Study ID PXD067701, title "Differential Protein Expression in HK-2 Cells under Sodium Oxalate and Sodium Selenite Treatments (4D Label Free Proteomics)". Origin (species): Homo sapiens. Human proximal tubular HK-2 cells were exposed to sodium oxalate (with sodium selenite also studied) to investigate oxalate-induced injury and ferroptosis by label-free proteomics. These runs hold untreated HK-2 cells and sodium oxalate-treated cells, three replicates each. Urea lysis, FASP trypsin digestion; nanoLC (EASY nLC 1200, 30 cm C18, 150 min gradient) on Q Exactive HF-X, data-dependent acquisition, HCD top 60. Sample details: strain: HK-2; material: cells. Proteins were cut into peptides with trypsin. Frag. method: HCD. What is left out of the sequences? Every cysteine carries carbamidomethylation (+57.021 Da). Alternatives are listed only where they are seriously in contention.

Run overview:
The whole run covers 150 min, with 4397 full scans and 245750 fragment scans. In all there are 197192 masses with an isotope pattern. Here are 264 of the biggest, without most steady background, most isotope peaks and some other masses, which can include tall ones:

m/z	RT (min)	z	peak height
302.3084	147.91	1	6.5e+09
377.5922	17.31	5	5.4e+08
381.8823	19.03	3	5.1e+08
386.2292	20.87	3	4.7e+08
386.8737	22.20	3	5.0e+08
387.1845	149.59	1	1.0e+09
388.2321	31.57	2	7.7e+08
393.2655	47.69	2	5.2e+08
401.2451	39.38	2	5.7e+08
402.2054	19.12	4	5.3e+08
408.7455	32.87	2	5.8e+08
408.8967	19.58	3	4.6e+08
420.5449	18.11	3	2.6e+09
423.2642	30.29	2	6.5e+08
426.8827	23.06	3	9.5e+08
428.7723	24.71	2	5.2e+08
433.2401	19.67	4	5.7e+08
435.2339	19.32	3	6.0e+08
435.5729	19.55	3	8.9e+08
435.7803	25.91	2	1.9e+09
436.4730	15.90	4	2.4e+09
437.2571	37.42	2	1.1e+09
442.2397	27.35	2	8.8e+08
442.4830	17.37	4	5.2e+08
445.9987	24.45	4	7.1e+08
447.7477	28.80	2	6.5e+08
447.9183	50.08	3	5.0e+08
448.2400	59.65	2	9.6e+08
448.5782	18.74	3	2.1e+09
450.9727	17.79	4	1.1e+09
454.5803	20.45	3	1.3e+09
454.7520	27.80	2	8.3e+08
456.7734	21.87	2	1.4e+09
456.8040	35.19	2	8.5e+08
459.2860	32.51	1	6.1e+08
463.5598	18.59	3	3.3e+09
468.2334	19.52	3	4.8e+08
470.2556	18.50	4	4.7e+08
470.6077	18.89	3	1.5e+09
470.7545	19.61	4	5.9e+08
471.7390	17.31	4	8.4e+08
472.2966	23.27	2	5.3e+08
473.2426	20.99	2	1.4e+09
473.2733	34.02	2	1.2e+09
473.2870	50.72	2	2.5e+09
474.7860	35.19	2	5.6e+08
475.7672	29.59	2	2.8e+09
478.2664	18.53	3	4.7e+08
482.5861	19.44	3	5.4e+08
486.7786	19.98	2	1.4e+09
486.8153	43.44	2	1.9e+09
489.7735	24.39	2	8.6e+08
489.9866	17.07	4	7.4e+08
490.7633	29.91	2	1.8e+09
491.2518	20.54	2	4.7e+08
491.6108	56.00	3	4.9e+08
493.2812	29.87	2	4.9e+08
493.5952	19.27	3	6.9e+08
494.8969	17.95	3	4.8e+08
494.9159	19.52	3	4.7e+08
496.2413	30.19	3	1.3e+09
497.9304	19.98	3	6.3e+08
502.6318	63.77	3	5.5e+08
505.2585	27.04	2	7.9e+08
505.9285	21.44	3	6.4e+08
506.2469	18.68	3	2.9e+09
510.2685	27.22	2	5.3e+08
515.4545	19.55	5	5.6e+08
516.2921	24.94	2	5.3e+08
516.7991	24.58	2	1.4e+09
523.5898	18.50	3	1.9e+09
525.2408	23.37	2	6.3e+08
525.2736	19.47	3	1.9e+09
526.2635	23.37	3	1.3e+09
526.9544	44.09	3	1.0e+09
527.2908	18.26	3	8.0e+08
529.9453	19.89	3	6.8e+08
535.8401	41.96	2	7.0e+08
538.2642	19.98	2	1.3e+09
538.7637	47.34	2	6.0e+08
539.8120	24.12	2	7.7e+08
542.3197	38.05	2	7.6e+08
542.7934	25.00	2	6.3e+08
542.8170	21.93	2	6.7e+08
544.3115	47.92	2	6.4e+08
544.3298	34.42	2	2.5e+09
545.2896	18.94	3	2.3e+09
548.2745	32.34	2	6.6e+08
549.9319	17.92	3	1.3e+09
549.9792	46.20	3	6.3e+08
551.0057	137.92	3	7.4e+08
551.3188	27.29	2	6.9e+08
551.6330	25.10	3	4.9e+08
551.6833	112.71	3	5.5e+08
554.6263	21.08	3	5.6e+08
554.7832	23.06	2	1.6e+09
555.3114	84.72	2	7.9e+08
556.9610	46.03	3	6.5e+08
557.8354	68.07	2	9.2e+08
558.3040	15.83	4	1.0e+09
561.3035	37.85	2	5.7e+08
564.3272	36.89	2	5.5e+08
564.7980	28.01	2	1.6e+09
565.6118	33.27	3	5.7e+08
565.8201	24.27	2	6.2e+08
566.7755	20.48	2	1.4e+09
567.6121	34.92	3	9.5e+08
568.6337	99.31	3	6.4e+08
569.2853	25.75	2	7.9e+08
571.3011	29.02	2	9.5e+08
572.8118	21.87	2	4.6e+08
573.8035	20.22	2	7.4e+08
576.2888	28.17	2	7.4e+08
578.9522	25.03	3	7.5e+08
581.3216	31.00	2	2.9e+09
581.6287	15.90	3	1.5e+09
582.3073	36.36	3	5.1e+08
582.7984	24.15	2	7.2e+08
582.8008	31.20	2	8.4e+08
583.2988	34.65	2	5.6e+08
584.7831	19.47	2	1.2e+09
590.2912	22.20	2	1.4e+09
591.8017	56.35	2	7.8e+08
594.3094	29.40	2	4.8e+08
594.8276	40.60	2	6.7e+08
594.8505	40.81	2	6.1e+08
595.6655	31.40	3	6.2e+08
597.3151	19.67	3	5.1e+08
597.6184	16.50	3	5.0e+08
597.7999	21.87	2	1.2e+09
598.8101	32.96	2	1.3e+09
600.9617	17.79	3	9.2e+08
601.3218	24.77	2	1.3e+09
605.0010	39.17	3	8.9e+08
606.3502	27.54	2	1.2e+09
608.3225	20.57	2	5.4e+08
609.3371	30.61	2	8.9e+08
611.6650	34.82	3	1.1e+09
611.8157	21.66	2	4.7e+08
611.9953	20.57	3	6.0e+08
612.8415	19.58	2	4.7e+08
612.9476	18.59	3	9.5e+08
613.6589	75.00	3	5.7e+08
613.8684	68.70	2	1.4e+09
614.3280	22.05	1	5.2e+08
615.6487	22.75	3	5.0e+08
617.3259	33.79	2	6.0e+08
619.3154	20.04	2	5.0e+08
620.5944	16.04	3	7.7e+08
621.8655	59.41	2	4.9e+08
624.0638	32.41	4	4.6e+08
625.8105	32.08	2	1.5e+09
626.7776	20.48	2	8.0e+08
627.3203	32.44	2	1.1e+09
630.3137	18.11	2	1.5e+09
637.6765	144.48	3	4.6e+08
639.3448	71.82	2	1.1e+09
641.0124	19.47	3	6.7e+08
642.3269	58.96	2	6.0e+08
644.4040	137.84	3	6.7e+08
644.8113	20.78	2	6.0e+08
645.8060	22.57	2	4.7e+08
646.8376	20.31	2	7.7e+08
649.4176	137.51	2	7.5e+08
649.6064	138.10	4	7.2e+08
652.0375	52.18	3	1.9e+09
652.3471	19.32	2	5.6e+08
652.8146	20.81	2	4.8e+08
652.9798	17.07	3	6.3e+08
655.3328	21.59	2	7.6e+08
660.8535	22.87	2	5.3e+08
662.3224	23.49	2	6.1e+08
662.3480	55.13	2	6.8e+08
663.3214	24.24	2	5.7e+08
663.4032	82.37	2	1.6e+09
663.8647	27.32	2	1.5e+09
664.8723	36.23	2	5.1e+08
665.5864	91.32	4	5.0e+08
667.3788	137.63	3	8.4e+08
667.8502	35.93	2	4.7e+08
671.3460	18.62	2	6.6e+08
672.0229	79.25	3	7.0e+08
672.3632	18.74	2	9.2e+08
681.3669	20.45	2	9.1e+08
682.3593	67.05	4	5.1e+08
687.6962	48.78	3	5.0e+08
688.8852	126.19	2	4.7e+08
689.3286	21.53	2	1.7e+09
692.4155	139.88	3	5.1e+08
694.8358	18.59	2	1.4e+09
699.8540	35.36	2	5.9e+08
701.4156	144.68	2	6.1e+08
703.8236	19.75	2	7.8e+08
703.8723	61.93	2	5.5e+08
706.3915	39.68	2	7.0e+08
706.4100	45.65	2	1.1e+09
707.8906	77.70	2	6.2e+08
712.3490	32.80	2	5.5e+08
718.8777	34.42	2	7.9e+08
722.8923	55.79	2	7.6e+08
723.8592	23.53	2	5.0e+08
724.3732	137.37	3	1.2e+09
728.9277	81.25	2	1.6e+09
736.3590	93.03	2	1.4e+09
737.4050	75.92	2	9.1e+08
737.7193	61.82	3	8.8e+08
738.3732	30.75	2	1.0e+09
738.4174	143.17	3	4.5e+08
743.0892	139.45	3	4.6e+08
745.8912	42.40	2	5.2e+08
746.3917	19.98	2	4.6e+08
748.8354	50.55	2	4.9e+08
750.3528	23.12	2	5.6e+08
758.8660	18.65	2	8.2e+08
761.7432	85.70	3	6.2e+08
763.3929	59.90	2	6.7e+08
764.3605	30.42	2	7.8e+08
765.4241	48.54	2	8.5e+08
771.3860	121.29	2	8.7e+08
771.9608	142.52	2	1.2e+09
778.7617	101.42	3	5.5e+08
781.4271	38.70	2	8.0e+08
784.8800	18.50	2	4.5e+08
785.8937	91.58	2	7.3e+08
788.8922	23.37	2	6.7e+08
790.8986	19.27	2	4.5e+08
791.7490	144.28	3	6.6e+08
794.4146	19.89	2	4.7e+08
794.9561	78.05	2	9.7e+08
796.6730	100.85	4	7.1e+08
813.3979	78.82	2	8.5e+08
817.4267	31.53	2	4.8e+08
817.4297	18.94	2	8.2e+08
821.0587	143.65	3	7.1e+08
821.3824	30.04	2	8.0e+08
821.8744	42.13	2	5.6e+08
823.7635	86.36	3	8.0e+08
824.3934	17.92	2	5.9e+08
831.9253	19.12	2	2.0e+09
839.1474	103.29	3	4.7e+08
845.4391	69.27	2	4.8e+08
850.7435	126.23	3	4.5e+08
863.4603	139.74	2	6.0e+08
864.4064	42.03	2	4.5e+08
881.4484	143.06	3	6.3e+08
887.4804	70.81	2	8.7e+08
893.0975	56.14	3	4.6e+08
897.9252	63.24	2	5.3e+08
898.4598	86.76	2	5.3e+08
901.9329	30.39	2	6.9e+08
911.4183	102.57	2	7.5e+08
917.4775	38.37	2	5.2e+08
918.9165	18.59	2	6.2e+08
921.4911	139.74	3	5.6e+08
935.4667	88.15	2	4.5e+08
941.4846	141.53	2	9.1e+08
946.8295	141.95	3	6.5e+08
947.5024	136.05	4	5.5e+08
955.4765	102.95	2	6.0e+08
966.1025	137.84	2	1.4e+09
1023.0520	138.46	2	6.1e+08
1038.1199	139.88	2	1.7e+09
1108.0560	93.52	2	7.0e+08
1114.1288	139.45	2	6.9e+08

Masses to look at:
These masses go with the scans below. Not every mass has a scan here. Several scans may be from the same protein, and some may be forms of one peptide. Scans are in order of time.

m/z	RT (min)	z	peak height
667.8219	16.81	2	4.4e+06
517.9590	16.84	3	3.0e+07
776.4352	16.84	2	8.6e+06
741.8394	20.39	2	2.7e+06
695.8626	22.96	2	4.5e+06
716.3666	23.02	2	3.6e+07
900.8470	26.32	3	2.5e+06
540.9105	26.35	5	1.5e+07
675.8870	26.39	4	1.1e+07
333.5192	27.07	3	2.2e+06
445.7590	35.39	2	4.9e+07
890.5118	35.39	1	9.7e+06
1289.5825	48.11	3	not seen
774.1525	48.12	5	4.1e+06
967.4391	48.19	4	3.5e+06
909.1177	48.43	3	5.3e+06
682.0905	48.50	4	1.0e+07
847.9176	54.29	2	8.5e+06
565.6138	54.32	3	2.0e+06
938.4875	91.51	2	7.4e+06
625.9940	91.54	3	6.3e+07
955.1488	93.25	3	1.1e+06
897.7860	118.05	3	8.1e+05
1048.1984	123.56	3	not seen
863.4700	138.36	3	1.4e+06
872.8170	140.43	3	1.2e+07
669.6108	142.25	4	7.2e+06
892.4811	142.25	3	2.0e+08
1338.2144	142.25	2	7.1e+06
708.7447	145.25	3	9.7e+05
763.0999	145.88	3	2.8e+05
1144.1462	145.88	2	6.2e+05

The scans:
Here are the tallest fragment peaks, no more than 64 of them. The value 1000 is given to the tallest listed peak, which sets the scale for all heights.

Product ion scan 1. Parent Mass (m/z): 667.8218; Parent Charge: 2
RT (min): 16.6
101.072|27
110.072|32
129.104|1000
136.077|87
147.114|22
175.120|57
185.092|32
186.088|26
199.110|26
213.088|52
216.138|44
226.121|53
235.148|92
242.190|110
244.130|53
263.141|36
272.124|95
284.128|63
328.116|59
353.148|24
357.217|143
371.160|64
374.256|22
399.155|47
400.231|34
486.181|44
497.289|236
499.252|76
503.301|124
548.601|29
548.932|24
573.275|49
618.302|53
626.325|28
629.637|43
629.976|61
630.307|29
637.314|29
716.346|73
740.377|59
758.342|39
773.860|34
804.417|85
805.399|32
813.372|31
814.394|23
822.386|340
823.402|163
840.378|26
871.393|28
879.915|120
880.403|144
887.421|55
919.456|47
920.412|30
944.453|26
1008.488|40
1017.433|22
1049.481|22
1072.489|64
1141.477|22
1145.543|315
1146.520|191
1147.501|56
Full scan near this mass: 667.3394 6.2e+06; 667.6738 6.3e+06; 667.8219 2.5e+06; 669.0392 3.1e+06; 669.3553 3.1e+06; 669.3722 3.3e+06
Candidates, best first: {"VYGQM(ox)NEPPGAR": "highly likely, 90%"}
Protein: ATP synthase F(1) complex subunit beta, mitochondrial (ATP5F1B, P06576)
Labelled peaks: immonium Q = 101.072, immonium Y = 136.077, y1 = 175.120, a2 = 235.148, b2 = 263.141, y4 = 400.231, y5 = 497.289, y6 = 626.325, y7 = 740.377, y8 = 887.421, y10-CH4SO = 1008.488, y10 = 1072.489

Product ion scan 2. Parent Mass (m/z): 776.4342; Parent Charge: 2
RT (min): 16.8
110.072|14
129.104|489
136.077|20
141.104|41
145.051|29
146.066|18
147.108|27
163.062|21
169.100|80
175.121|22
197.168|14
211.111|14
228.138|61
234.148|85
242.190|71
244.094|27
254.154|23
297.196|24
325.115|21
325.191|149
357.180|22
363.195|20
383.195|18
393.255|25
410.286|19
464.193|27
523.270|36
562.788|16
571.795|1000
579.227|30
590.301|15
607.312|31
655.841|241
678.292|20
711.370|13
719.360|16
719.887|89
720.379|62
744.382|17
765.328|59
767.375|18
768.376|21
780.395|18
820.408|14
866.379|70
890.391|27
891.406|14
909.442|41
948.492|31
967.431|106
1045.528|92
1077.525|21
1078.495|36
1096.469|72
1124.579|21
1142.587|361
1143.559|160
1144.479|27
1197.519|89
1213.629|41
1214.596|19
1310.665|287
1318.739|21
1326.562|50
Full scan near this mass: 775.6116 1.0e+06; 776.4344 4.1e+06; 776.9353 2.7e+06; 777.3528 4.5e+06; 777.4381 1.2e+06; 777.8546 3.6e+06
Candidates, best first: {"IKPAPPQTEQVESK": "almost certain, 99%"}
Protein: WD repeat-containing protein 43 (WDR43, Q15061)
Labelled peaks: y1-H2O = 129.104, PA-CO internal = 141.104, PA internal = 169.100, QV internal = 228.138, y2 = 234.148, b2 = 242.190, KPA internal = 297.196, EQV internal = 357.180, y3 = 363.195, b4-NH3 = 393.255, b4 = 410.286, y9++ = 523.270, y10-H2O++ = 562.788, y10++ = 571.795, y11++ = 607.312, y12++ = 655.841, y13-NH3++ = 711.370, y6 = 719.360, y13++ = 719.887, y7 = 820.408, y8 = 948.492, y9 = 1045.528, y10-H2O = 1124.579, y10 = 1142.587, y11 = 1213.629, y12 = 1310.665, b12 = 1318.739

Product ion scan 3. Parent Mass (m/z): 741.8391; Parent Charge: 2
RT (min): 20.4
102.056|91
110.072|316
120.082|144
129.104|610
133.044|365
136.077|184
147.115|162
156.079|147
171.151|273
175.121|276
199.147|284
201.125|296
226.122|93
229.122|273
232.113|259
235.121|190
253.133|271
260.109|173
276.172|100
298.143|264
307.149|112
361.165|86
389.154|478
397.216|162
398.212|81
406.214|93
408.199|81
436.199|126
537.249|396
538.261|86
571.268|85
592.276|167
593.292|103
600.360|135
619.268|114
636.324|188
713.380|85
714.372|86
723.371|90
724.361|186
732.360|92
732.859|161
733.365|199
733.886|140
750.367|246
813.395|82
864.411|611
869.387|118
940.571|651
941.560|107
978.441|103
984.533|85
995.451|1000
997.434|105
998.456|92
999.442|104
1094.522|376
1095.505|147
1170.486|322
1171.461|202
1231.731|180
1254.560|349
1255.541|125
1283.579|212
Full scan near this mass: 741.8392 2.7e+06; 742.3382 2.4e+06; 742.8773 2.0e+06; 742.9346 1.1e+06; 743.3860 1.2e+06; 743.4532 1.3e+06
Candidates, best first: {"VECVMNNVTCTR": "almost certain, 99%"}
Protein: Fatty acid-binding protein 5 (FABP5, Q01469)
Labelled peaks: immonium E = 102.056, immonium C(cam) = 133.044, y1 = 175.121, a2 = 201.125, b2 = 229.122, y2 = 276.172, b3 = 389.154, y3 = 436.199, y4 = 537.249, b5 = 619.268, y5 = 636.324, y6-H2O = 732.360, y6 = 750.367, y7 = 864.411, y8 = 995.451, y9 = 1094.522, y10 = 1254.560

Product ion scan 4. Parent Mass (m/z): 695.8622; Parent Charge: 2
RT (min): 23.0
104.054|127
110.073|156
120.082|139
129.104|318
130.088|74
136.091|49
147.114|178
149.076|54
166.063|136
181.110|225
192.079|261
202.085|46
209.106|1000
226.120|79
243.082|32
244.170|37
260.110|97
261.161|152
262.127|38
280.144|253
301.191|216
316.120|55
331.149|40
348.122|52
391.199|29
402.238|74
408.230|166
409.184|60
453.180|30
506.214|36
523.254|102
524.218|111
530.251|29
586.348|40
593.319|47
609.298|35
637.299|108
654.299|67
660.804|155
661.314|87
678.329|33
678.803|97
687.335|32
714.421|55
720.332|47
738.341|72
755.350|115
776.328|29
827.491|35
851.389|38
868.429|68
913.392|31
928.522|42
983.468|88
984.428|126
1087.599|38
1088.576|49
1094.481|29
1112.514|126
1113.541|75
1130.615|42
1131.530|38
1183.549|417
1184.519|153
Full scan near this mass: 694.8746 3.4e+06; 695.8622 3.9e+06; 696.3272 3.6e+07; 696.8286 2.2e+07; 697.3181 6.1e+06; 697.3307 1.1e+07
Candidates, best first: {"TSNCTIQIATPGK": "highly likely, 85%", "anything else": "less likely, 15%"}
Protein: WD repeat-containing protein 43 (WDR43, Q15061)
Labelled peaks: y1-H2O = 129.104, y1-NH3 = 130.088, y1 = 147.114, y3 = 301.191, y4 = 402.238, y6 = 586.348, p-NH3++ = 687.335, y7 = 714.421, y8 = 827.491, y10 = 1088.576

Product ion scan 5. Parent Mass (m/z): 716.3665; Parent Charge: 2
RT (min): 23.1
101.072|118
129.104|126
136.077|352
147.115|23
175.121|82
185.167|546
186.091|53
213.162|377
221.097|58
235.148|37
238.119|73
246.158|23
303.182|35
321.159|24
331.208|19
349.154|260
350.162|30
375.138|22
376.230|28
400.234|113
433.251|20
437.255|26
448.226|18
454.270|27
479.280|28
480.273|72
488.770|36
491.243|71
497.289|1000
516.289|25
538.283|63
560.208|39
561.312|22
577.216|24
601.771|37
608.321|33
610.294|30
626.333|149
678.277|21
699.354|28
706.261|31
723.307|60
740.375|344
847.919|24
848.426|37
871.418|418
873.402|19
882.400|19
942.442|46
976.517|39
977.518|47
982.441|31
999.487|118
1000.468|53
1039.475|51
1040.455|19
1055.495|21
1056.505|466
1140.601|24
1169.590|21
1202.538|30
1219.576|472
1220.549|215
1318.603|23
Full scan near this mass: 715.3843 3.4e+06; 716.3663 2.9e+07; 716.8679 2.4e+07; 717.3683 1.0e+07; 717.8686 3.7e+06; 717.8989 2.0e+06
Compared with scan 1, this peptide measures about 97.09 Da heavier. Recurring here: scan 1's y1, y4, y5, y6 and y7.
Candidates, best first: {"LVYGQMNEPPGAR": "almost certain, 99%"}
Protein: ATP synthase F(1) complex subunit beta, mitochondrial (ATP5F1B, P06576)
Labelled peaks: immonium Q = 101.072, immonium Y = 136.077, y1 = 175.121, a2 = 185.167, GQ internal = 186.091, b2 = 213.162, YG internal = 221.097, y2 = 246.158, y3 = 303.182, YGQ internal = 349.154, MNE internal = 375.138, b3 = 376.230, y4 = 400.234, b4 = 433.251, VYGQ internal = 448.226, y9-H2O++ = 491.243, y5 = 497.289, b5 = 561.312, y11-NH3++ = 601.771, y6-H2O = 608.321, y11++ = 610.294, y6 = 626.333, y7 = 740.375, y8 = 871.418, y9-NH3 = 982.441, y9 = 999.487, y10-NH3 = 1039.475, y10 = 1056.505, y11-NH3 = 1202.538, y11 = 1219.576

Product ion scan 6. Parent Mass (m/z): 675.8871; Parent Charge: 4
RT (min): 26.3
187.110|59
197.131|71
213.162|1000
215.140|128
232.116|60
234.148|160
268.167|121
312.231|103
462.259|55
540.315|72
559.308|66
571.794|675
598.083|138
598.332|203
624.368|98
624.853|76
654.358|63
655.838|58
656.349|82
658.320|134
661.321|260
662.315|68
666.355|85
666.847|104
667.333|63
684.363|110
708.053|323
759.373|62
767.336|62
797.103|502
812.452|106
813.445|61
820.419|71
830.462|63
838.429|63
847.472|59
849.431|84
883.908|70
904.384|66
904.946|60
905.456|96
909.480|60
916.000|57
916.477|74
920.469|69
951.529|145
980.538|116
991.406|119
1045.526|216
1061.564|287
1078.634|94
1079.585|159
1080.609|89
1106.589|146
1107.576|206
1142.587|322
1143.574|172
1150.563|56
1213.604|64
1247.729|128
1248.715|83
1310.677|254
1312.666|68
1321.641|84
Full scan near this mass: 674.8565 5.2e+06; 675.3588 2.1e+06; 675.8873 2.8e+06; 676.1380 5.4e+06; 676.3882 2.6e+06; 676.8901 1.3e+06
Compared with scan 2, the neutral mass is about 1148.67 Da heavier. The peaks in common include scan 2's y2, y7, y9, y10, y10++, y11, y12 and y12++.
Candidates, best first: {"VLVPGIPGHHAAIKPAPPQTEQVESK": "almost certain, 99%"}
Protein: WD repeat-containing protein 43 (WDR43, Q15061)
Labelled peaks: VP internal = 197.131, b2 = 213.162, y2 = 234.148, PGI internal = 268.167, b3 = 312.231, y4 = 462.259, PGIPGH internal = 559.308, y10++ = 571.794, y23++++ = 598.083, y23++++ isotope = 598.332, y12++ = 655.838, y20+++ = 708.053, y23+++ = 797.103, y7 = 820.419, y16++ = 847.472, y17++ = 916.000, y9 = 1045.526, y20++ = 1061.564, b11 = 1078.634, y10 = 1142.587, y11 = 1213.604, y12 = 1310.677

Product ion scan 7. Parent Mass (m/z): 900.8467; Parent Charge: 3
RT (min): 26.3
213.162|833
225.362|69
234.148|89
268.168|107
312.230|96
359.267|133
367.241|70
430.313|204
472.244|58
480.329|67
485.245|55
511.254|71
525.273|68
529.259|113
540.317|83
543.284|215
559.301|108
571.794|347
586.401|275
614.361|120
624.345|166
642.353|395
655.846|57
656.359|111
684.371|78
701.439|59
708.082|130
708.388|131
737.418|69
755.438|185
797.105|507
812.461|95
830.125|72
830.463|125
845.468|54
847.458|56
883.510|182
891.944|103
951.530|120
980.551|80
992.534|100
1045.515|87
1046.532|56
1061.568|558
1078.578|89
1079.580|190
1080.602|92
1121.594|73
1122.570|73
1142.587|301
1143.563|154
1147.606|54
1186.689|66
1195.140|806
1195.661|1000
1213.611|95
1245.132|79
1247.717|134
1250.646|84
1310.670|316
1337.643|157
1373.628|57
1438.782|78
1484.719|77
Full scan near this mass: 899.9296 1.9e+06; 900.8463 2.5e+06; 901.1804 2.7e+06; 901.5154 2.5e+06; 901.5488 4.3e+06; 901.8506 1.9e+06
The same neutral mass as scan 6, in a different charge state and at about the same time. Recurring here: that scan's y10, y10++, y11, y12, y12++, y16++, y20++ and y23+++.
Candidates, best first: {"VLVPGIPGHHAAIKPAPPQTEQVESK": "highly likely, 90%"}
Protein: WD repeat-containing protein 43 (WDR43, Q15061)
Labelled peaks: b2 = 213.162, y2 = 234.148, PGI internal = 268.168, b3 = 312.230, LVPG internal = 367.241, PGIPGH internal = 559.301, y10++ = 571.794, y12++ = 655.846, y23+++ = 797.105, y24+++ = 830.125, y24+++ isotope = 830.463, y16++ = 847.458, y9 = 1045.515, y20++ = 1061.568, y10 = 1142.587, y23++ = 1195.140, y11 = 1213.611, y12 = 1310.670, y13 = 1438.782

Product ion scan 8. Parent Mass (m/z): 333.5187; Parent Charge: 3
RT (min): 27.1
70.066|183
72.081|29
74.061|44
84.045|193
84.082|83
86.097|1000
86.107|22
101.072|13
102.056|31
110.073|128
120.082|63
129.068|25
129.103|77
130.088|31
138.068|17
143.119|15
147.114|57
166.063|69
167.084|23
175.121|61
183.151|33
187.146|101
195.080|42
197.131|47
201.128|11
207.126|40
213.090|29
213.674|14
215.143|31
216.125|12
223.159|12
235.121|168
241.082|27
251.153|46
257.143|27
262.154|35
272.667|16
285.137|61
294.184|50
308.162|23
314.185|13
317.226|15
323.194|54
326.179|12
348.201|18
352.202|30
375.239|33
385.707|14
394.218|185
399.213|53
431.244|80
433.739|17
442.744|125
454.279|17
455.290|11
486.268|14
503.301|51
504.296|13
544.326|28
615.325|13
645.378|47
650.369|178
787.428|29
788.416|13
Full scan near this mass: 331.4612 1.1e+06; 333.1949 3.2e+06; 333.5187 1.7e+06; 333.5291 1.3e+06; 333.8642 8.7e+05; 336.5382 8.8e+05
Candidates, best first: no peptide assigned

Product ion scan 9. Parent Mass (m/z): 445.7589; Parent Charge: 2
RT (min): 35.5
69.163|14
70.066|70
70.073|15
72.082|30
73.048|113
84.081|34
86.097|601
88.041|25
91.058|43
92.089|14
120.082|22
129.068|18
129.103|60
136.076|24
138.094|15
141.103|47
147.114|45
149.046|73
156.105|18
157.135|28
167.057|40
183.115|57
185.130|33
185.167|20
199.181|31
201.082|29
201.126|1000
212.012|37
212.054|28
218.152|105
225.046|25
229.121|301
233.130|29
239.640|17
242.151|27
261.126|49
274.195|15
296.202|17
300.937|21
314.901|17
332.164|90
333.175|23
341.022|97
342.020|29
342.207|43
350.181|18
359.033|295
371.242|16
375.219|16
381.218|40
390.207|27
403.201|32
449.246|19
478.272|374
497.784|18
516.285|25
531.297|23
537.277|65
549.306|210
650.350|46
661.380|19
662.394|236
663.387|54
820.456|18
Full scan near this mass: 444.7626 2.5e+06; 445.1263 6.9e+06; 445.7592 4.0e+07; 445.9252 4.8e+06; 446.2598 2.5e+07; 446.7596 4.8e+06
Candidates, best first: {"DLLAPYAK": "almost certain, 99%"}
Protein: ATP synthase F(1) complex subunit beta, mitochondrial (ATP5F1B, P06576)
Labelled peaks: immonium P = 70.066, immonium K-NH3 = 84.081, immonium L/I = 86.097, a1 = 88.041, y1-H2O = 129.103, immonium Y = 136.076, y1 = 147.114, LA-CO internal = 157.135, LA internal = 185.130, a2 = 201.126, y2 = 218.152, b2 = 229.121, PY-CO internal = 233.130, y4++ = 239.640, PY internal = 261.126, APY internal = 332.164, b3 = 342.207, y3 = 381.218, APYA internal = 403.201, y4 = 478.272, y5 = 549.306, y6 = 662.394

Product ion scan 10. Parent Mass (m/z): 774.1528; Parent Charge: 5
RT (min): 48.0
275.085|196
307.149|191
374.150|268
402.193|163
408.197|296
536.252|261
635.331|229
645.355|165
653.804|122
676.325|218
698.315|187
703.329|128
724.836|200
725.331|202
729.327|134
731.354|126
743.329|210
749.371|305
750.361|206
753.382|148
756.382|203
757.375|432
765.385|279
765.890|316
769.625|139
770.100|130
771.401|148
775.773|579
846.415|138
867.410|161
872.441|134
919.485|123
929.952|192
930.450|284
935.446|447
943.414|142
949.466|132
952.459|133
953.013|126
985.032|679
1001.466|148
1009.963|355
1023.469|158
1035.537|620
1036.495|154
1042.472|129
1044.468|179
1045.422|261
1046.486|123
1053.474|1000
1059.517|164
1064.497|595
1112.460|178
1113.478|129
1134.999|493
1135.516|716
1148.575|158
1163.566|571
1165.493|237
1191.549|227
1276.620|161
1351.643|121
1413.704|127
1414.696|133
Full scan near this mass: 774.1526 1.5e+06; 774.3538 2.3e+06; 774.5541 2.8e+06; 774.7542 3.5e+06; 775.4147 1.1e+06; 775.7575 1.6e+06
Candidates, best first: {"VNCIQWHQDSGCLYSCSDDKHIVEWNVQTCK": "almost certain, 99%"}
Protein: WD repeat-containing protein 43 (WDR43, Q15061)
Labelled peaks: y2 = 307.149, b3 = 374.150, y3 = 408.197, y4 = 536.252, y5 = 635.331, y6-H2O = 731.354, y6 = 749.371, y12++ = 771.401, y15++ = 929.952, y15++ isotope = 930.450, y7 = 935.446, y16-NH3++ = 1001.466, y16++ = 1009.963, y17-H2O++ = 1044.468, y8-H2O = 1046.486, y17++ = 1053.474, y8 = 1064.497, y18++ = 1134.999, y9 = 1163.566, y19++ = 1191.549, y10 = 1276.620, y11 = 1413.704, y11 isotope = 1414.696

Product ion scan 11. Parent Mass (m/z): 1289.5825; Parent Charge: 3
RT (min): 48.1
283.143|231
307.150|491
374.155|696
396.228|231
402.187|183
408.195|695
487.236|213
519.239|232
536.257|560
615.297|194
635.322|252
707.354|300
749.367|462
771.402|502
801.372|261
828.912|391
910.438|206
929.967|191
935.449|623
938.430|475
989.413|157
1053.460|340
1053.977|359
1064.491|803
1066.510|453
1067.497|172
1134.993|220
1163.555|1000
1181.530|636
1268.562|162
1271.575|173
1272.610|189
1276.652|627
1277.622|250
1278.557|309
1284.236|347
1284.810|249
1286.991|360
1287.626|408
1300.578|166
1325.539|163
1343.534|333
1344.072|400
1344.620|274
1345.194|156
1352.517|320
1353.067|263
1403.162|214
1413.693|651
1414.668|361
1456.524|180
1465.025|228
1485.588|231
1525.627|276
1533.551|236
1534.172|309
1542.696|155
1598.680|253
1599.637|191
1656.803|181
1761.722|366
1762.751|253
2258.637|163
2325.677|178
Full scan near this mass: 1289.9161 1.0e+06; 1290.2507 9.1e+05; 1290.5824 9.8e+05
Same neutral mass as scan 10, in a different charge state and at about the same time. The peaks in common include that scan's y6, y7, y8, y9, y11, y12++, y17++ and y18++.
Candidates, best first: {"VNCIQWHQDSGCLYSCSDDKHIVEWNVQTCK": "almost certain, 99%"}
Protein: WD repeat-containing protein 43 (WDR43, Q15061)
Labelled peaks: b3 = 374.155, y3 = 408.195, b4 = 487.236, y4 = 536.257, b5 = 615.297, y5 = 635.322, y11++ = 707.354, y6 = 749.367, y12++ = 771.402, b6 = 801.372, y13++ = 828.912, a7 = 910.438, y7 = 935.449, b7 = 938.430, y17++ = 1053.460, y8 = 1064.491, y18++ = 1134.993, y9 = 1163.555, b9 = 1181.530, b10 = 1268.562, y20++ = 1271.575, y10 = 1276.652, b22-NH3++ = 1344.072, y11 = 1413.693, b12 = 1485.588, b13 = 1598.680, y13 = 1656.803, b14 = 1761.722

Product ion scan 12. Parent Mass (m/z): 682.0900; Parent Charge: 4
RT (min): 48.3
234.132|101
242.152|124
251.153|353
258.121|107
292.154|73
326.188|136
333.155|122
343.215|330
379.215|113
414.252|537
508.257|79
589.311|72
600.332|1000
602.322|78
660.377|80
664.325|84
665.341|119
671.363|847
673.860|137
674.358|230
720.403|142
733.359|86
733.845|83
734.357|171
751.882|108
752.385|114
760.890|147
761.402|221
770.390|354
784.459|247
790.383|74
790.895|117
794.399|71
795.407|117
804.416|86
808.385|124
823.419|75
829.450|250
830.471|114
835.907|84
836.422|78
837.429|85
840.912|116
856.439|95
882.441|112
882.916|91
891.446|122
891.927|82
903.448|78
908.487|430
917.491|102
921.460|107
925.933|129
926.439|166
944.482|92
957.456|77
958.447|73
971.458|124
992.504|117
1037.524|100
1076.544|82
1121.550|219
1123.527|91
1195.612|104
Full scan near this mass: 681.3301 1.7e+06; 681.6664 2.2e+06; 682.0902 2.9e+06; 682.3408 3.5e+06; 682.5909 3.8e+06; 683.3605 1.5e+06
Candidates, best first: {"LHQEYVPSAHLSGTCTCLAWAPAR": "highly likely, 90%"}
Protein: WD repeat-containing protein 43 (WDR43, Q15061)
Labelled peaks: b2 = 251.153, y5-NH3++ = 292.154, y3-NH3 = 326.188, y3 = 343.215, b3 = 379.215, y4 = 414.252, b4 = 508.257, y5 = 600.332, y6 = 671.363, b14-H2O++ = 751.882, b6-H2O = 752.385, b14++ = 760.890, b6 = 770.390, y7 = 784.459, b15++ = 840.912, b16-NH3++ = 882.916, y8 = 944.482, b17++ = 971.458

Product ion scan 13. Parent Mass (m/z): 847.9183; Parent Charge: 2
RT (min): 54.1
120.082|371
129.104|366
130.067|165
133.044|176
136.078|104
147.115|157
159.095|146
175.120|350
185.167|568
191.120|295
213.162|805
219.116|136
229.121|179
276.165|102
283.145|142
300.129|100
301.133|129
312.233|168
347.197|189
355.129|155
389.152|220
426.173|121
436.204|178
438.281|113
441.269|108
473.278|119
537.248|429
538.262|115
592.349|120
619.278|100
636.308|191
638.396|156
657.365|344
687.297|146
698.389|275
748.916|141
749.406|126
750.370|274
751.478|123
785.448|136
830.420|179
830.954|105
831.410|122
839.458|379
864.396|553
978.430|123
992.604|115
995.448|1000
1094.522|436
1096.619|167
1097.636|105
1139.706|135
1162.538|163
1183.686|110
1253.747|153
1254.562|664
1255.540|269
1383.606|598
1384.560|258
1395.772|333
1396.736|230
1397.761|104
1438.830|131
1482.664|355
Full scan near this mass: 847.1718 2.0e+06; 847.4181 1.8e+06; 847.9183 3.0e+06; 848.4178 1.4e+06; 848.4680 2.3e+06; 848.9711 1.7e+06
Compared with scan 3, the neutral mass is about 212.16 Da heavier. Shared peaks include that scan's y3, y4, y5, y6, y7, y8, y9 and y10. Shifted by that mass: that scan's b2 to 441.269 (b4 here), b5 to 831.410 (b7 here).
Candidates, best first: {"LVVECVMNNVTCTR": "almost certain, 99%"}
Protein: Fatty acid-binding protein 5 (FABP5, Q01469)
Labelled peaks: immonium C(cam) = 133.044, y1 = 175.120, a2 = 185.167, b2 = 213.162, VE internal = 229.121, y2 = 276.165, b3 = 312.233, VEC internal = 389.152, y3 = 436.204, b4 = 441.269, y4 = 537.248, y5-NH3 = 619.278, y5 = 636.308, y6 = 750.370, b7 = 831.410, y7 = 864.396, y8-NH3 = 978.430, y8 = 995.448, y9 = 1094.522, y10 = 1254.562, y11 = 1383.606, y12 = 1482.664

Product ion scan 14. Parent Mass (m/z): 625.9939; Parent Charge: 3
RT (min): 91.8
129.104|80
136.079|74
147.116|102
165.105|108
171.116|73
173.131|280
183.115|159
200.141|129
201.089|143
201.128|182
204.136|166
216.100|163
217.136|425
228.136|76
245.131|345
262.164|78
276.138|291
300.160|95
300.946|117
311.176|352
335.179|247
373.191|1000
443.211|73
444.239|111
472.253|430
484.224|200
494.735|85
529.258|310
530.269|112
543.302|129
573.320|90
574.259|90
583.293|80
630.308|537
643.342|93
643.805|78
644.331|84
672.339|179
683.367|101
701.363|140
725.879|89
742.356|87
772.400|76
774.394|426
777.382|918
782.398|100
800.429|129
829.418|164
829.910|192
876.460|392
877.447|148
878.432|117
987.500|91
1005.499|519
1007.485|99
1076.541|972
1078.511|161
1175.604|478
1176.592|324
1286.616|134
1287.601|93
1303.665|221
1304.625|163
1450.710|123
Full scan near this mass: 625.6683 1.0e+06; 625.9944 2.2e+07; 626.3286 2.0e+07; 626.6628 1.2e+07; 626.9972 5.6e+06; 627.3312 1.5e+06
Candidates, best first: {"LSQPFQVAEVFTGHMGK": "almost certain, 99%"}
Protein: ATP synthase F(1) complex subunit beta, mitochondrial (ATP5F1B, P06576)
Labelled peaks: y1-H2O = 129.104, y1 = 147.116, VA internal = 171.116, a2 = 173.131, b2-H2O = 183.115, QV-CO internal = 200.141, AE internal = 201.089, b2 = 201.128, y2 = 204.136, SQ internal = 216.100, PF-CO internal = 217.136, QV internal = 228.136, PF internal = 245.131, FQ internal = 276.138, VAE internal = 300.160, b3-H2O = 311.176, y3 = 335.179, QPF internal = 373.191, FTGH internal = 443.211, y9-NH3++ = 494.735, y5 = 529.258, PFQVA internal = 543.302, b5 = 573.320, y6 = 630.308, y12-NH3++ = 643.805, PFQVAE internal = 672.339, b6-H2O = 683.367, b6 = 701.363, y13++ = 725.879, y14++ = 774.394, y7 = 777.382, b7 = 800.429, y15-H2O++ = 829.418, y15-NH3++ = 829.910, y8 = 876.460, y9-H2O = 987.500, y9 = 1005.499, y10 = 1076.541, y11 = 1175.604, y12-NH3 = 1286.616, y12 = 1303.665, y13 = 1450.710

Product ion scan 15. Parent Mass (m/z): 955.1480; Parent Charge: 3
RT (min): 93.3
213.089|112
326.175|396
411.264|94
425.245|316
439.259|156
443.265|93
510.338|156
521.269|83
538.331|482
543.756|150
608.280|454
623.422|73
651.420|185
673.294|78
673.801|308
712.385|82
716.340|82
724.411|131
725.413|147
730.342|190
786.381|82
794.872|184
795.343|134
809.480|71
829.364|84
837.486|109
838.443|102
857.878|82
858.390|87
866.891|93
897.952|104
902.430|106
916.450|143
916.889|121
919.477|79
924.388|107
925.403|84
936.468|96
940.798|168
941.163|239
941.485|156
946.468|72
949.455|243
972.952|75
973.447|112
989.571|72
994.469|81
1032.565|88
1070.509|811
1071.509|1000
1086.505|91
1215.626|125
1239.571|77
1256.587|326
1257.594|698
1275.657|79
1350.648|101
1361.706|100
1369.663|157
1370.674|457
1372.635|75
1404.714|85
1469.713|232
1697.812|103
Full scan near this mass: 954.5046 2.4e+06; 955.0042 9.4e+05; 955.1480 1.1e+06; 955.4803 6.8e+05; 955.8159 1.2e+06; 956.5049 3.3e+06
Candidates, best first: {"TREGNDLYHEMIESGVINLKDATSK(carb)": "less likely, 20%", "TREGNDLYHEMIESGVINLK(carb)DATSK": "less likely, 15%", "anything else": "more likely than not, 65%"}
The site of the modification is ambiguous.
Protein: ATP synthase F(1) complex subunit beta, mitochondrial (ATP5F1B, P06576), if the peptide is right
Labelled peaks (top candidate): b9++ = 543.756, b10++ = 608.280, b6 = 673.294, b11++ = 673.801, b12++ = 730.342, b7 = 786.381, b13++ = 794.872, b14-H2O++ = 829.364, b15-H2O++ = 857.878, b15-NH3++ = 858.390, b15++ = 866.891, y8 = 919.477, b8 = 949.455, b17++ = 972.952, b17++ isotope = 973.447, y9 = 1032.565, b9 = 1086.505

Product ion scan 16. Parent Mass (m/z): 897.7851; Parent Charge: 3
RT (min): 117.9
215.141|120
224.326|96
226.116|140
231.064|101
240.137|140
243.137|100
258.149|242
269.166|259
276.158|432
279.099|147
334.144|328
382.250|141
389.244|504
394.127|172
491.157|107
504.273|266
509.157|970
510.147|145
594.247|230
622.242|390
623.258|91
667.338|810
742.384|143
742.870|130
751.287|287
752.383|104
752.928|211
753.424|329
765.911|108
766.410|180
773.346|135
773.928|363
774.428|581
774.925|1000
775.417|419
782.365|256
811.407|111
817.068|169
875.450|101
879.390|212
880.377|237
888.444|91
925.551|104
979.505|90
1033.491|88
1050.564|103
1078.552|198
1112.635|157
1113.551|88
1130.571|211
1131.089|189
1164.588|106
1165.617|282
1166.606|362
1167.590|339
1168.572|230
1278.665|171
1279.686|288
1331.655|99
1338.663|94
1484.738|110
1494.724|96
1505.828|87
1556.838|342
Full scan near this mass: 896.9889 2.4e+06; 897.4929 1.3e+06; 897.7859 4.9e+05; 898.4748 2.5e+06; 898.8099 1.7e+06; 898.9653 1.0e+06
Candidates, best first: {"ELPQGTSGQLWYYGEHLFMLHGK": "about even, 60%", "anything else": "about even, 40%"}
Protein: Nucleolar protein 11 (NOL11, Q9H8H0), if the peptide is right
Labelled peaks: a2 = 215.141, b2 = 243.137, y21+++ = 817.068, y14-H2O++ = 888.444, y17++ = 1033.491, y10 = 1168.572, y11 = 1331.655, y12 = 1494.724

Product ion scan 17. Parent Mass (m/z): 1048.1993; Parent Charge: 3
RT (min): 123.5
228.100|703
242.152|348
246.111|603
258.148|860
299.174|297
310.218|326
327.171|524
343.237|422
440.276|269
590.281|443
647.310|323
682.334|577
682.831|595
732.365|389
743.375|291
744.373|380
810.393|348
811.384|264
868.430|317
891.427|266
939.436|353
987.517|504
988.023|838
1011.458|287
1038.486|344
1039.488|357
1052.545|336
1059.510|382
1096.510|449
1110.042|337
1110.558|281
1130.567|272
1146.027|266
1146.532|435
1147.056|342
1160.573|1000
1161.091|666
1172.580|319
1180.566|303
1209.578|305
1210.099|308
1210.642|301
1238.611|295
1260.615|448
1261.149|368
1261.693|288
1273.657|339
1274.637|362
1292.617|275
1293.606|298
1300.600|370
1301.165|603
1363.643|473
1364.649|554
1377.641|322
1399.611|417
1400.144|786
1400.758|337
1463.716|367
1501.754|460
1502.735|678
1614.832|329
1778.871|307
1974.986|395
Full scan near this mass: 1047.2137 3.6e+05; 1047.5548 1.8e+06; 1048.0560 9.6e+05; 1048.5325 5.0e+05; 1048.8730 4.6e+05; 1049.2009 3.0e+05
Candidates, best first: {"SAVMSFTVTDEPVYIDLTLSEN(deam)KEEPVK": "about even, 50%", "anything else": "about even, 50%"}
Protein: WD repeat-containing protein 43 (WDR43, Q15061), if the peptide is right
Labelled peaks: b3 = 258.148, y3 = 343.237, y13-NH3++ = 743.375, y17++ = 988.023, b10 = 1039.488, y18++ = 1052.545, y19++ = 1110.042, y20++ = 1160.573, y21++ = 1210.099, y22++ = 1260.615, y11 = 1274.637, b13 = 1364.649, y13 = 1502.735, y15 = 1778.871

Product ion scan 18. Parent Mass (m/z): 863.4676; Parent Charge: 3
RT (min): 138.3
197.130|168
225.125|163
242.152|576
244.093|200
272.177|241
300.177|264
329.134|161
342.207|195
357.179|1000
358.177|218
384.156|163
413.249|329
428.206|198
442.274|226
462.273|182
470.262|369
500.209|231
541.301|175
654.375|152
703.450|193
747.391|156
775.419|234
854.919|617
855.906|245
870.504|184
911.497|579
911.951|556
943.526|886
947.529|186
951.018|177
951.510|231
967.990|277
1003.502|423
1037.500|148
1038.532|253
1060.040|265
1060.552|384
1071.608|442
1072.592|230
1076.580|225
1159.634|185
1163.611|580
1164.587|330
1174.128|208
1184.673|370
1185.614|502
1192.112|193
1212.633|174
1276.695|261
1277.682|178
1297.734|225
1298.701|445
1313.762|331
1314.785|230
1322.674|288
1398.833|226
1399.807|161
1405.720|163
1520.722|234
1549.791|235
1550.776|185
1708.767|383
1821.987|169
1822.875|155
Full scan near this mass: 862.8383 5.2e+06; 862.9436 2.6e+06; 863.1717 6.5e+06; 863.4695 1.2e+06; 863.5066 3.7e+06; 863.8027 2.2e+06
Candidates, best first: {"LQDIIAILGMDELSEEDKLTVSR": "almost certain, 99%"}
Protein: ATP synthase F(1) complex subunit beta, mitochondrial (ATP5F1B, P06576)
Labelled peaks: b2-NH3 = 225.125, b2 = 242.152, DII internal = 342.207, b3 = 357.179, y4 = 462.273, b4 = 470.262, b6 = 654.375, y6 = 703.450, y15++ = 854.919, y8 = 947.529, y17++ = 967.990, y18++ = 1003.502, y19++ = 1060.040, y9 = 1076.580, y10 = 1163.611, y21++ = 1174.128, y11 = 1276.695, y12 = 1405.720, y13 = 1520.722

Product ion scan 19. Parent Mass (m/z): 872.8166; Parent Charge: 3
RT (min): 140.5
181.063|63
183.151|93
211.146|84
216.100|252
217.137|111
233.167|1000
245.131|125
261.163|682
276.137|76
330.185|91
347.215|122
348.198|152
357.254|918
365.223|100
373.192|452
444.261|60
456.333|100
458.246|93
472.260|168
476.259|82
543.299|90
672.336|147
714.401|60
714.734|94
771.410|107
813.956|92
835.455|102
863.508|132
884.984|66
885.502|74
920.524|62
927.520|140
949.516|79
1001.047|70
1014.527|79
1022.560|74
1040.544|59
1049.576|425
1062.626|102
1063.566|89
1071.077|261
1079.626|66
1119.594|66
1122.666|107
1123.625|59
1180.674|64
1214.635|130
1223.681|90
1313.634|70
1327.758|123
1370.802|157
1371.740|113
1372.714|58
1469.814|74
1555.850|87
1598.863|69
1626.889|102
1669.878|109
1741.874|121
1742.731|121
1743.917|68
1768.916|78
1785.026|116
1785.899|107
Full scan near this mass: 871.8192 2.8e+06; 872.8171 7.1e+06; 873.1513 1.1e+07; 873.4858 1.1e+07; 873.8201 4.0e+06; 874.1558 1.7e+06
Candidates, best first: no confident match

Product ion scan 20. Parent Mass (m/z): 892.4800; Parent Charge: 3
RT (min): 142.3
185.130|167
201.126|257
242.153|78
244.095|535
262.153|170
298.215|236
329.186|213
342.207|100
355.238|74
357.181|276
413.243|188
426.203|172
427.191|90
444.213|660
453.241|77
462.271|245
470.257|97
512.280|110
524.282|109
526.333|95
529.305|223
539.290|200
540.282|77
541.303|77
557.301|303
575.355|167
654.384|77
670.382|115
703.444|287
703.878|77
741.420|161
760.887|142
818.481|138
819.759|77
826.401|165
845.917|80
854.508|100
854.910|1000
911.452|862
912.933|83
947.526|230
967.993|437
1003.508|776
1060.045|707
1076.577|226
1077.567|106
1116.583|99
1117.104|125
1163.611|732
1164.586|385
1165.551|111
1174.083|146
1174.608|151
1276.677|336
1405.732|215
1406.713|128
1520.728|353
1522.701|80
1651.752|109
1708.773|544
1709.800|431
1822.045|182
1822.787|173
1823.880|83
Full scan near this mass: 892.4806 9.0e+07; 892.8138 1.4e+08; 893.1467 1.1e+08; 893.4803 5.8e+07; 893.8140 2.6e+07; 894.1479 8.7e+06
Against scan 18, the neutral mass is about 87.04 Da heavier. Shared peaks include that scan's y10, y11, y12, y13, y15++, y17++, y18++ and y19++. Moved by the same mass: that scan's b2 to 329.186 (b3 here), b3 to 444.213 (b4 here), b4 to 557.301 (b5 here), b6 to 741.420 (b7 here).
Candidates, best first: {"SLQDIIAILGMDELSEEDKLTVSR": "almost certain, 99%"}
Protein: ATP synthase F(1) complex subunit beta, mitochondrial (ATP5F1B, P06576)
Labelled peaks: IA internal = 185.130, b2 = 201.126, LQ internal = 242.153, QD internal = 244.095, y2 = 262.153, IIA internal = 298.215, b3 = 329.186, DII internal = 342.207, AILG internal = 355.238, LQD internal = 357.181, DIIA internal = 413.243, b4-H2O = 426.203, b4-NH3 = 427.191, b4 = 444.213, y4 = 462.271, a5 = 529.305, b5-H2O = 539.290, b5 = 557.301, y5 = 575.355, b6 = 670.382, y6 = 703.444, b7 = 741.420, y13++ = 760.887, y7 = 818.481, y14++ = 826.401, y15-H2O++ = 845.917, b8 = 854.508, y15++ = 854.910, y16++ = 911.452, y8 = 947.526, y17++ = 967.993, y18++ = 1003.508, y19++ = 1060.045, y9 = 1076.577, y20++ = 1116.583, y10 = 1163.611, y11 = 1276.677, y12 = 1405.732, y13 = 1520.728, y14 = 1651.752, y15 = 1708.773

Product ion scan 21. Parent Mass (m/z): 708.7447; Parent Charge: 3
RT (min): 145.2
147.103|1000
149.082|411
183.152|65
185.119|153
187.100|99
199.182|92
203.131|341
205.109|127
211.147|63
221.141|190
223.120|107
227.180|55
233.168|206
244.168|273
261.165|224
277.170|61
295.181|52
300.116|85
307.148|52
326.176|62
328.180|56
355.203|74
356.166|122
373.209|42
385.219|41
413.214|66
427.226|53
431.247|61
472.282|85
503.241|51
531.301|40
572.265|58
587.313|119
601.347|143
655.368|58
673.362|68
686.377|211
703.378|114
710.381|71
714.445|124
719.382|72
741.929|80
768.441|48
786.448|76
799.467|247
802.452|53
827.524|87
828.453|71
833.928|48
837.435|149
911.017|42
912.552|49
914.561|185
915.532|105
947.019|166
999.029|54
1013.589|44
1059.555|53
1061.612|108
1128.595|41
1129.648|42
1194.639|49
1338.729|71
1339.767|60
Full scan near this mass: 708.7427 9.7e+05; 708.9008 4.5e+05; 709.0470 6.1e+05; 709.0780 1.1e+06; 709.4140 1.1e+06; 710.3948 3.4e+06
Candidates, best first: {"FILPDSLPLDTLLVDVEPK": "almost certain, 99%"}
Protein: Small nuclear ribonucleoprotein Sm D1 (SNRPD1, P62314)
Labelled peaks: a2 = 233.168, y2 = 244.168, b2 = 261.165, LPD internal = 326.176, y3-H2O = 355.203, y3 = 373.209, PLDT internal = 427.226, y4 = 472.282, y5 = 587.313, b6 = 673.362, y6 = 686.377, b7-H2O = 768.441, b7 = 786.448, y7 = 799.467, y8 = 912.552, y9 = 1013.589, y10 = 1128.595, b11-H2O = 1194.639, y12 = 1338.729

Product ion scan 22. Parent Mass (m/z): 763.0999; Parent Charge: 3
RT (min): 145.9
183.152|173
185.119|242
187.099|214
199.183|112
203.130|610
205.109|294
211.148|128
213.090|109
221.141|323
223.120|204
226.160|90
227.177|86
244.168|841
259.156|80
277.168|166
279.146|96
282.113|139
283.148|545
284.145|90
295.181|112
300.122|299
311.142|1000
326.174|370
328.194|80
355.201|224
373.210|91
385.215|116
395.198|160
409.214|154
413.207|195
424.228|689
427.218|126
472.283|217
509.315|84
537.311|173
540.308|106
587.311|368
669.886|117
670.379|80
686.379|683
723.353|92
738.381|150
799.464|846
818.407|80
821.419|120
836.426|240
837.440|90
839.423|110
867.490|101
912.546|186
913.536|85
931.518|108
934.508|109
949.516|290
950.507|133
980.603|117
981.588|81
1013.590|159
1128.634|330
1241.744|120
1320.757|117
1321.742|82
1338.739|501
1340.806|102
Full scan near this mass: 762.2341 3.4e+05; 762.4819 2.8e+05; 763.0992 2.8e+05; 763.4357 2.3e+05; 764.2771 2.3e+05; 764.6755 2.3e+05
Compared with scan 21, the neutral mass is about 163.07 Da heavier. The peaks in common include that scan's y2, y3, y4, y5, y6, y7, y8 and y9. Shifted by that mass: that scan's b2 to 424.228 (b3 here), b6 to 836.426 (b7 here), b7 to 949.516 (b8 here).
Candidates, best first: {"YFILPDSLPLDTLLVDVEPK": "almost certain, 99%"}
Protein: Small nuclear ribonucleoprotein Sm D1 (SNRPD1, P62314)
Labelled peaks: LP-CO internal = 183.152, IL-CO internal = 199.183, LP internal = 211.148, PD internal = 213.090, IL internal = 227.177, y2 = 244.168, PDS-H2O internal = 282.113, a2 = 283.148, PDS internal = 300.122, b2 = 311.142, LPD internal = 326.174, y3-H2O = 355.201, y3 = 373.210, LPDS internal = 413.207, b3 = 424.228, y4 = 472.283, a4 = 509.315, b4 = 537.311, PLDTL internal = 540.308, y5 = 587.311, y12++ = 669.886, y6 = 686.379, y7 = 799.464, b7-H2O = 818.407, b7 = 836.426, y8 = 912.546, b8 = 949.516, y9 = 1013.590, y10 = 1128.634, y12-H2O = 1320.757, y12-NH3 = 1321.742

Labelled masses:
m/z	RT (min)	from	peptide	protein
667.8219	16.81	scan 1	VYGQM(ox)NEPPGAR	ATP5F1B
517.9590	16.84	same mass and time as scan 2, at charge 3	IKPAPPQTEQVESK	WDR43
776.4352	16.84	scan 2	IKPAPPQTEQVESK	WDR43
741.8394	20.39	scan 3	VECVMNNVTCTR	FABP5
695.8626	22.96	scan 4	TSNCTIQIATPGK	WDR43
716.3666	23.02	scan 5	LVYGQMNEPPGAR	ATP5F1B
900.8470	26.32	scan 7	VLVPGIPGHHAAIKPAPPQTEQVESK	WDR43
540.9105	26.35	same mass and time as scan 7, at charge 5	VLVPGIPGHHAAIKPAPPQTEQVESK	WDR43
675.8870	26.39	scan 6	VLVPGIPGHHAAIKPAPPQTEQVESK	WDR43
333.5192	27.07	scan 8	unknown	-
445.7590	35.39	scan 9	DLLAPYAK	ATP5F1B
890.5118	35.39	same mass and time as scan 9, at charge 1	DLLAPYAK	ATP5F1B
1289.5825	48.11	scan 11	VNCIQWHQDSGCLYSCSDDKHIVEWNVQTCK	WDR43
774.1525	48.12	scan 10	VNCIQWHQDSGCLYSCSDDKHIVEWNVQTCK	WDR43
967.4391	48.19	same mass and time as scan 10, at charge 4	VNCIQWHQDSGCLYSCSDDKHIVEWNVQTCK	WDR43
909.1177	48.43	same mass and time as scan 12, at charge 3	LHQEYVPSAHLSGTCTCLAWAPAR	WDR43
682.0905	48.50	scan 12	LHQEYVPSAHLSGTCTCLAWAPAR	WDR43
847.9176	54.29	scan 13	LVVECVMNNVTCTR	FABP5
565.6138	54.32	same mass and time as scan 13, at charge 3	LVVECVMNNVTCTR	FABP5
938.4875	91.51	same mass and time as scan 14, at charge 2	LSQPFQVAEVFTGHMGK	ATP5F1B
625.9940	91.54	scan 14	LSQPFQVAEVFTGHMGK	ATP5F1B
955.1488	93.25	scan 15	TREGNDLYHEMIESGVINLKDATSK(carb) (only a guess)	ATP5F1B, if the peptide is right
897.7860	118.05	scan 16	ELPQGTSGQLWYYGEHLFMLHGK (uncertain)	NOL11, if the peptide is right
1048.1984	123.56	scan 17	SAVMSFTVTDEPVYIDLTLSEN(deam)KEEPVK (uncertain)	WDR43, if the peptide is right
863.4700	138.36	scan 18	LQDIIAILGMDELSEEDKLTVSR	ATP5F1B
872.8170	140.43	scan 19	unknown	-
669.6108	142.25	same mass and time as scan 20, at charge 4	SLQDIIAILGMDELSEEDKLTVSR	ATP5F1B
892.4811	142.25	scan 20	SLQDIIAILGMDELSEEDKLTVSR	ATP5F1B
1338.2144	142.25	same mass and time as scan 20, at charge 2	SLQDIIAILGMDELSEEDKLTVSR	ATP5F1B
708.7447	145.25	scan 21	FILPDSLPLDTLLVDVEPK	SNRPD1
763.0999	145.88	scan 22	YFILPDSLPLDTLLVDVEPK	SNRPD1
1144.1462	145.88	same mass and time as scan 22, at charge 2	YFILPDSLPLDTLLVDVEPK	SNRPD1

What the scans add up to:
- Scans 1, 5, 9, 14, 18 and 20: 6 peptides of ATP synthase F(1) complex subunit beta, mitochondrial (ATP5F1B, P06576). These scans cover residues 191-198, 267-279, 433-456 and 464-480 of its 529 residues. Scan 15 may belong here too.
- Scans 2, 4, 6, 7, 10, 11 and 12: 5 peptides of WD repeat-containing protein 43 (WDR43, Q15061). These scans cover residues 48-71, 129-159, 312-324 and 403-428 of its 677 residues. Scan 17 may belong here too.
- Scans 3 and 13: 2 peptides of Fatty acid-binding protein 5 (FABP5, Q01469). These scans cover residues 116-129 of its 135 residues.
- Scans 21 and 22: 2 peptides of Small nuclear ribonucleoprotein Sm D1 (SNRPD1, P62314). These scans cover residues 67-86 of its 119 residues.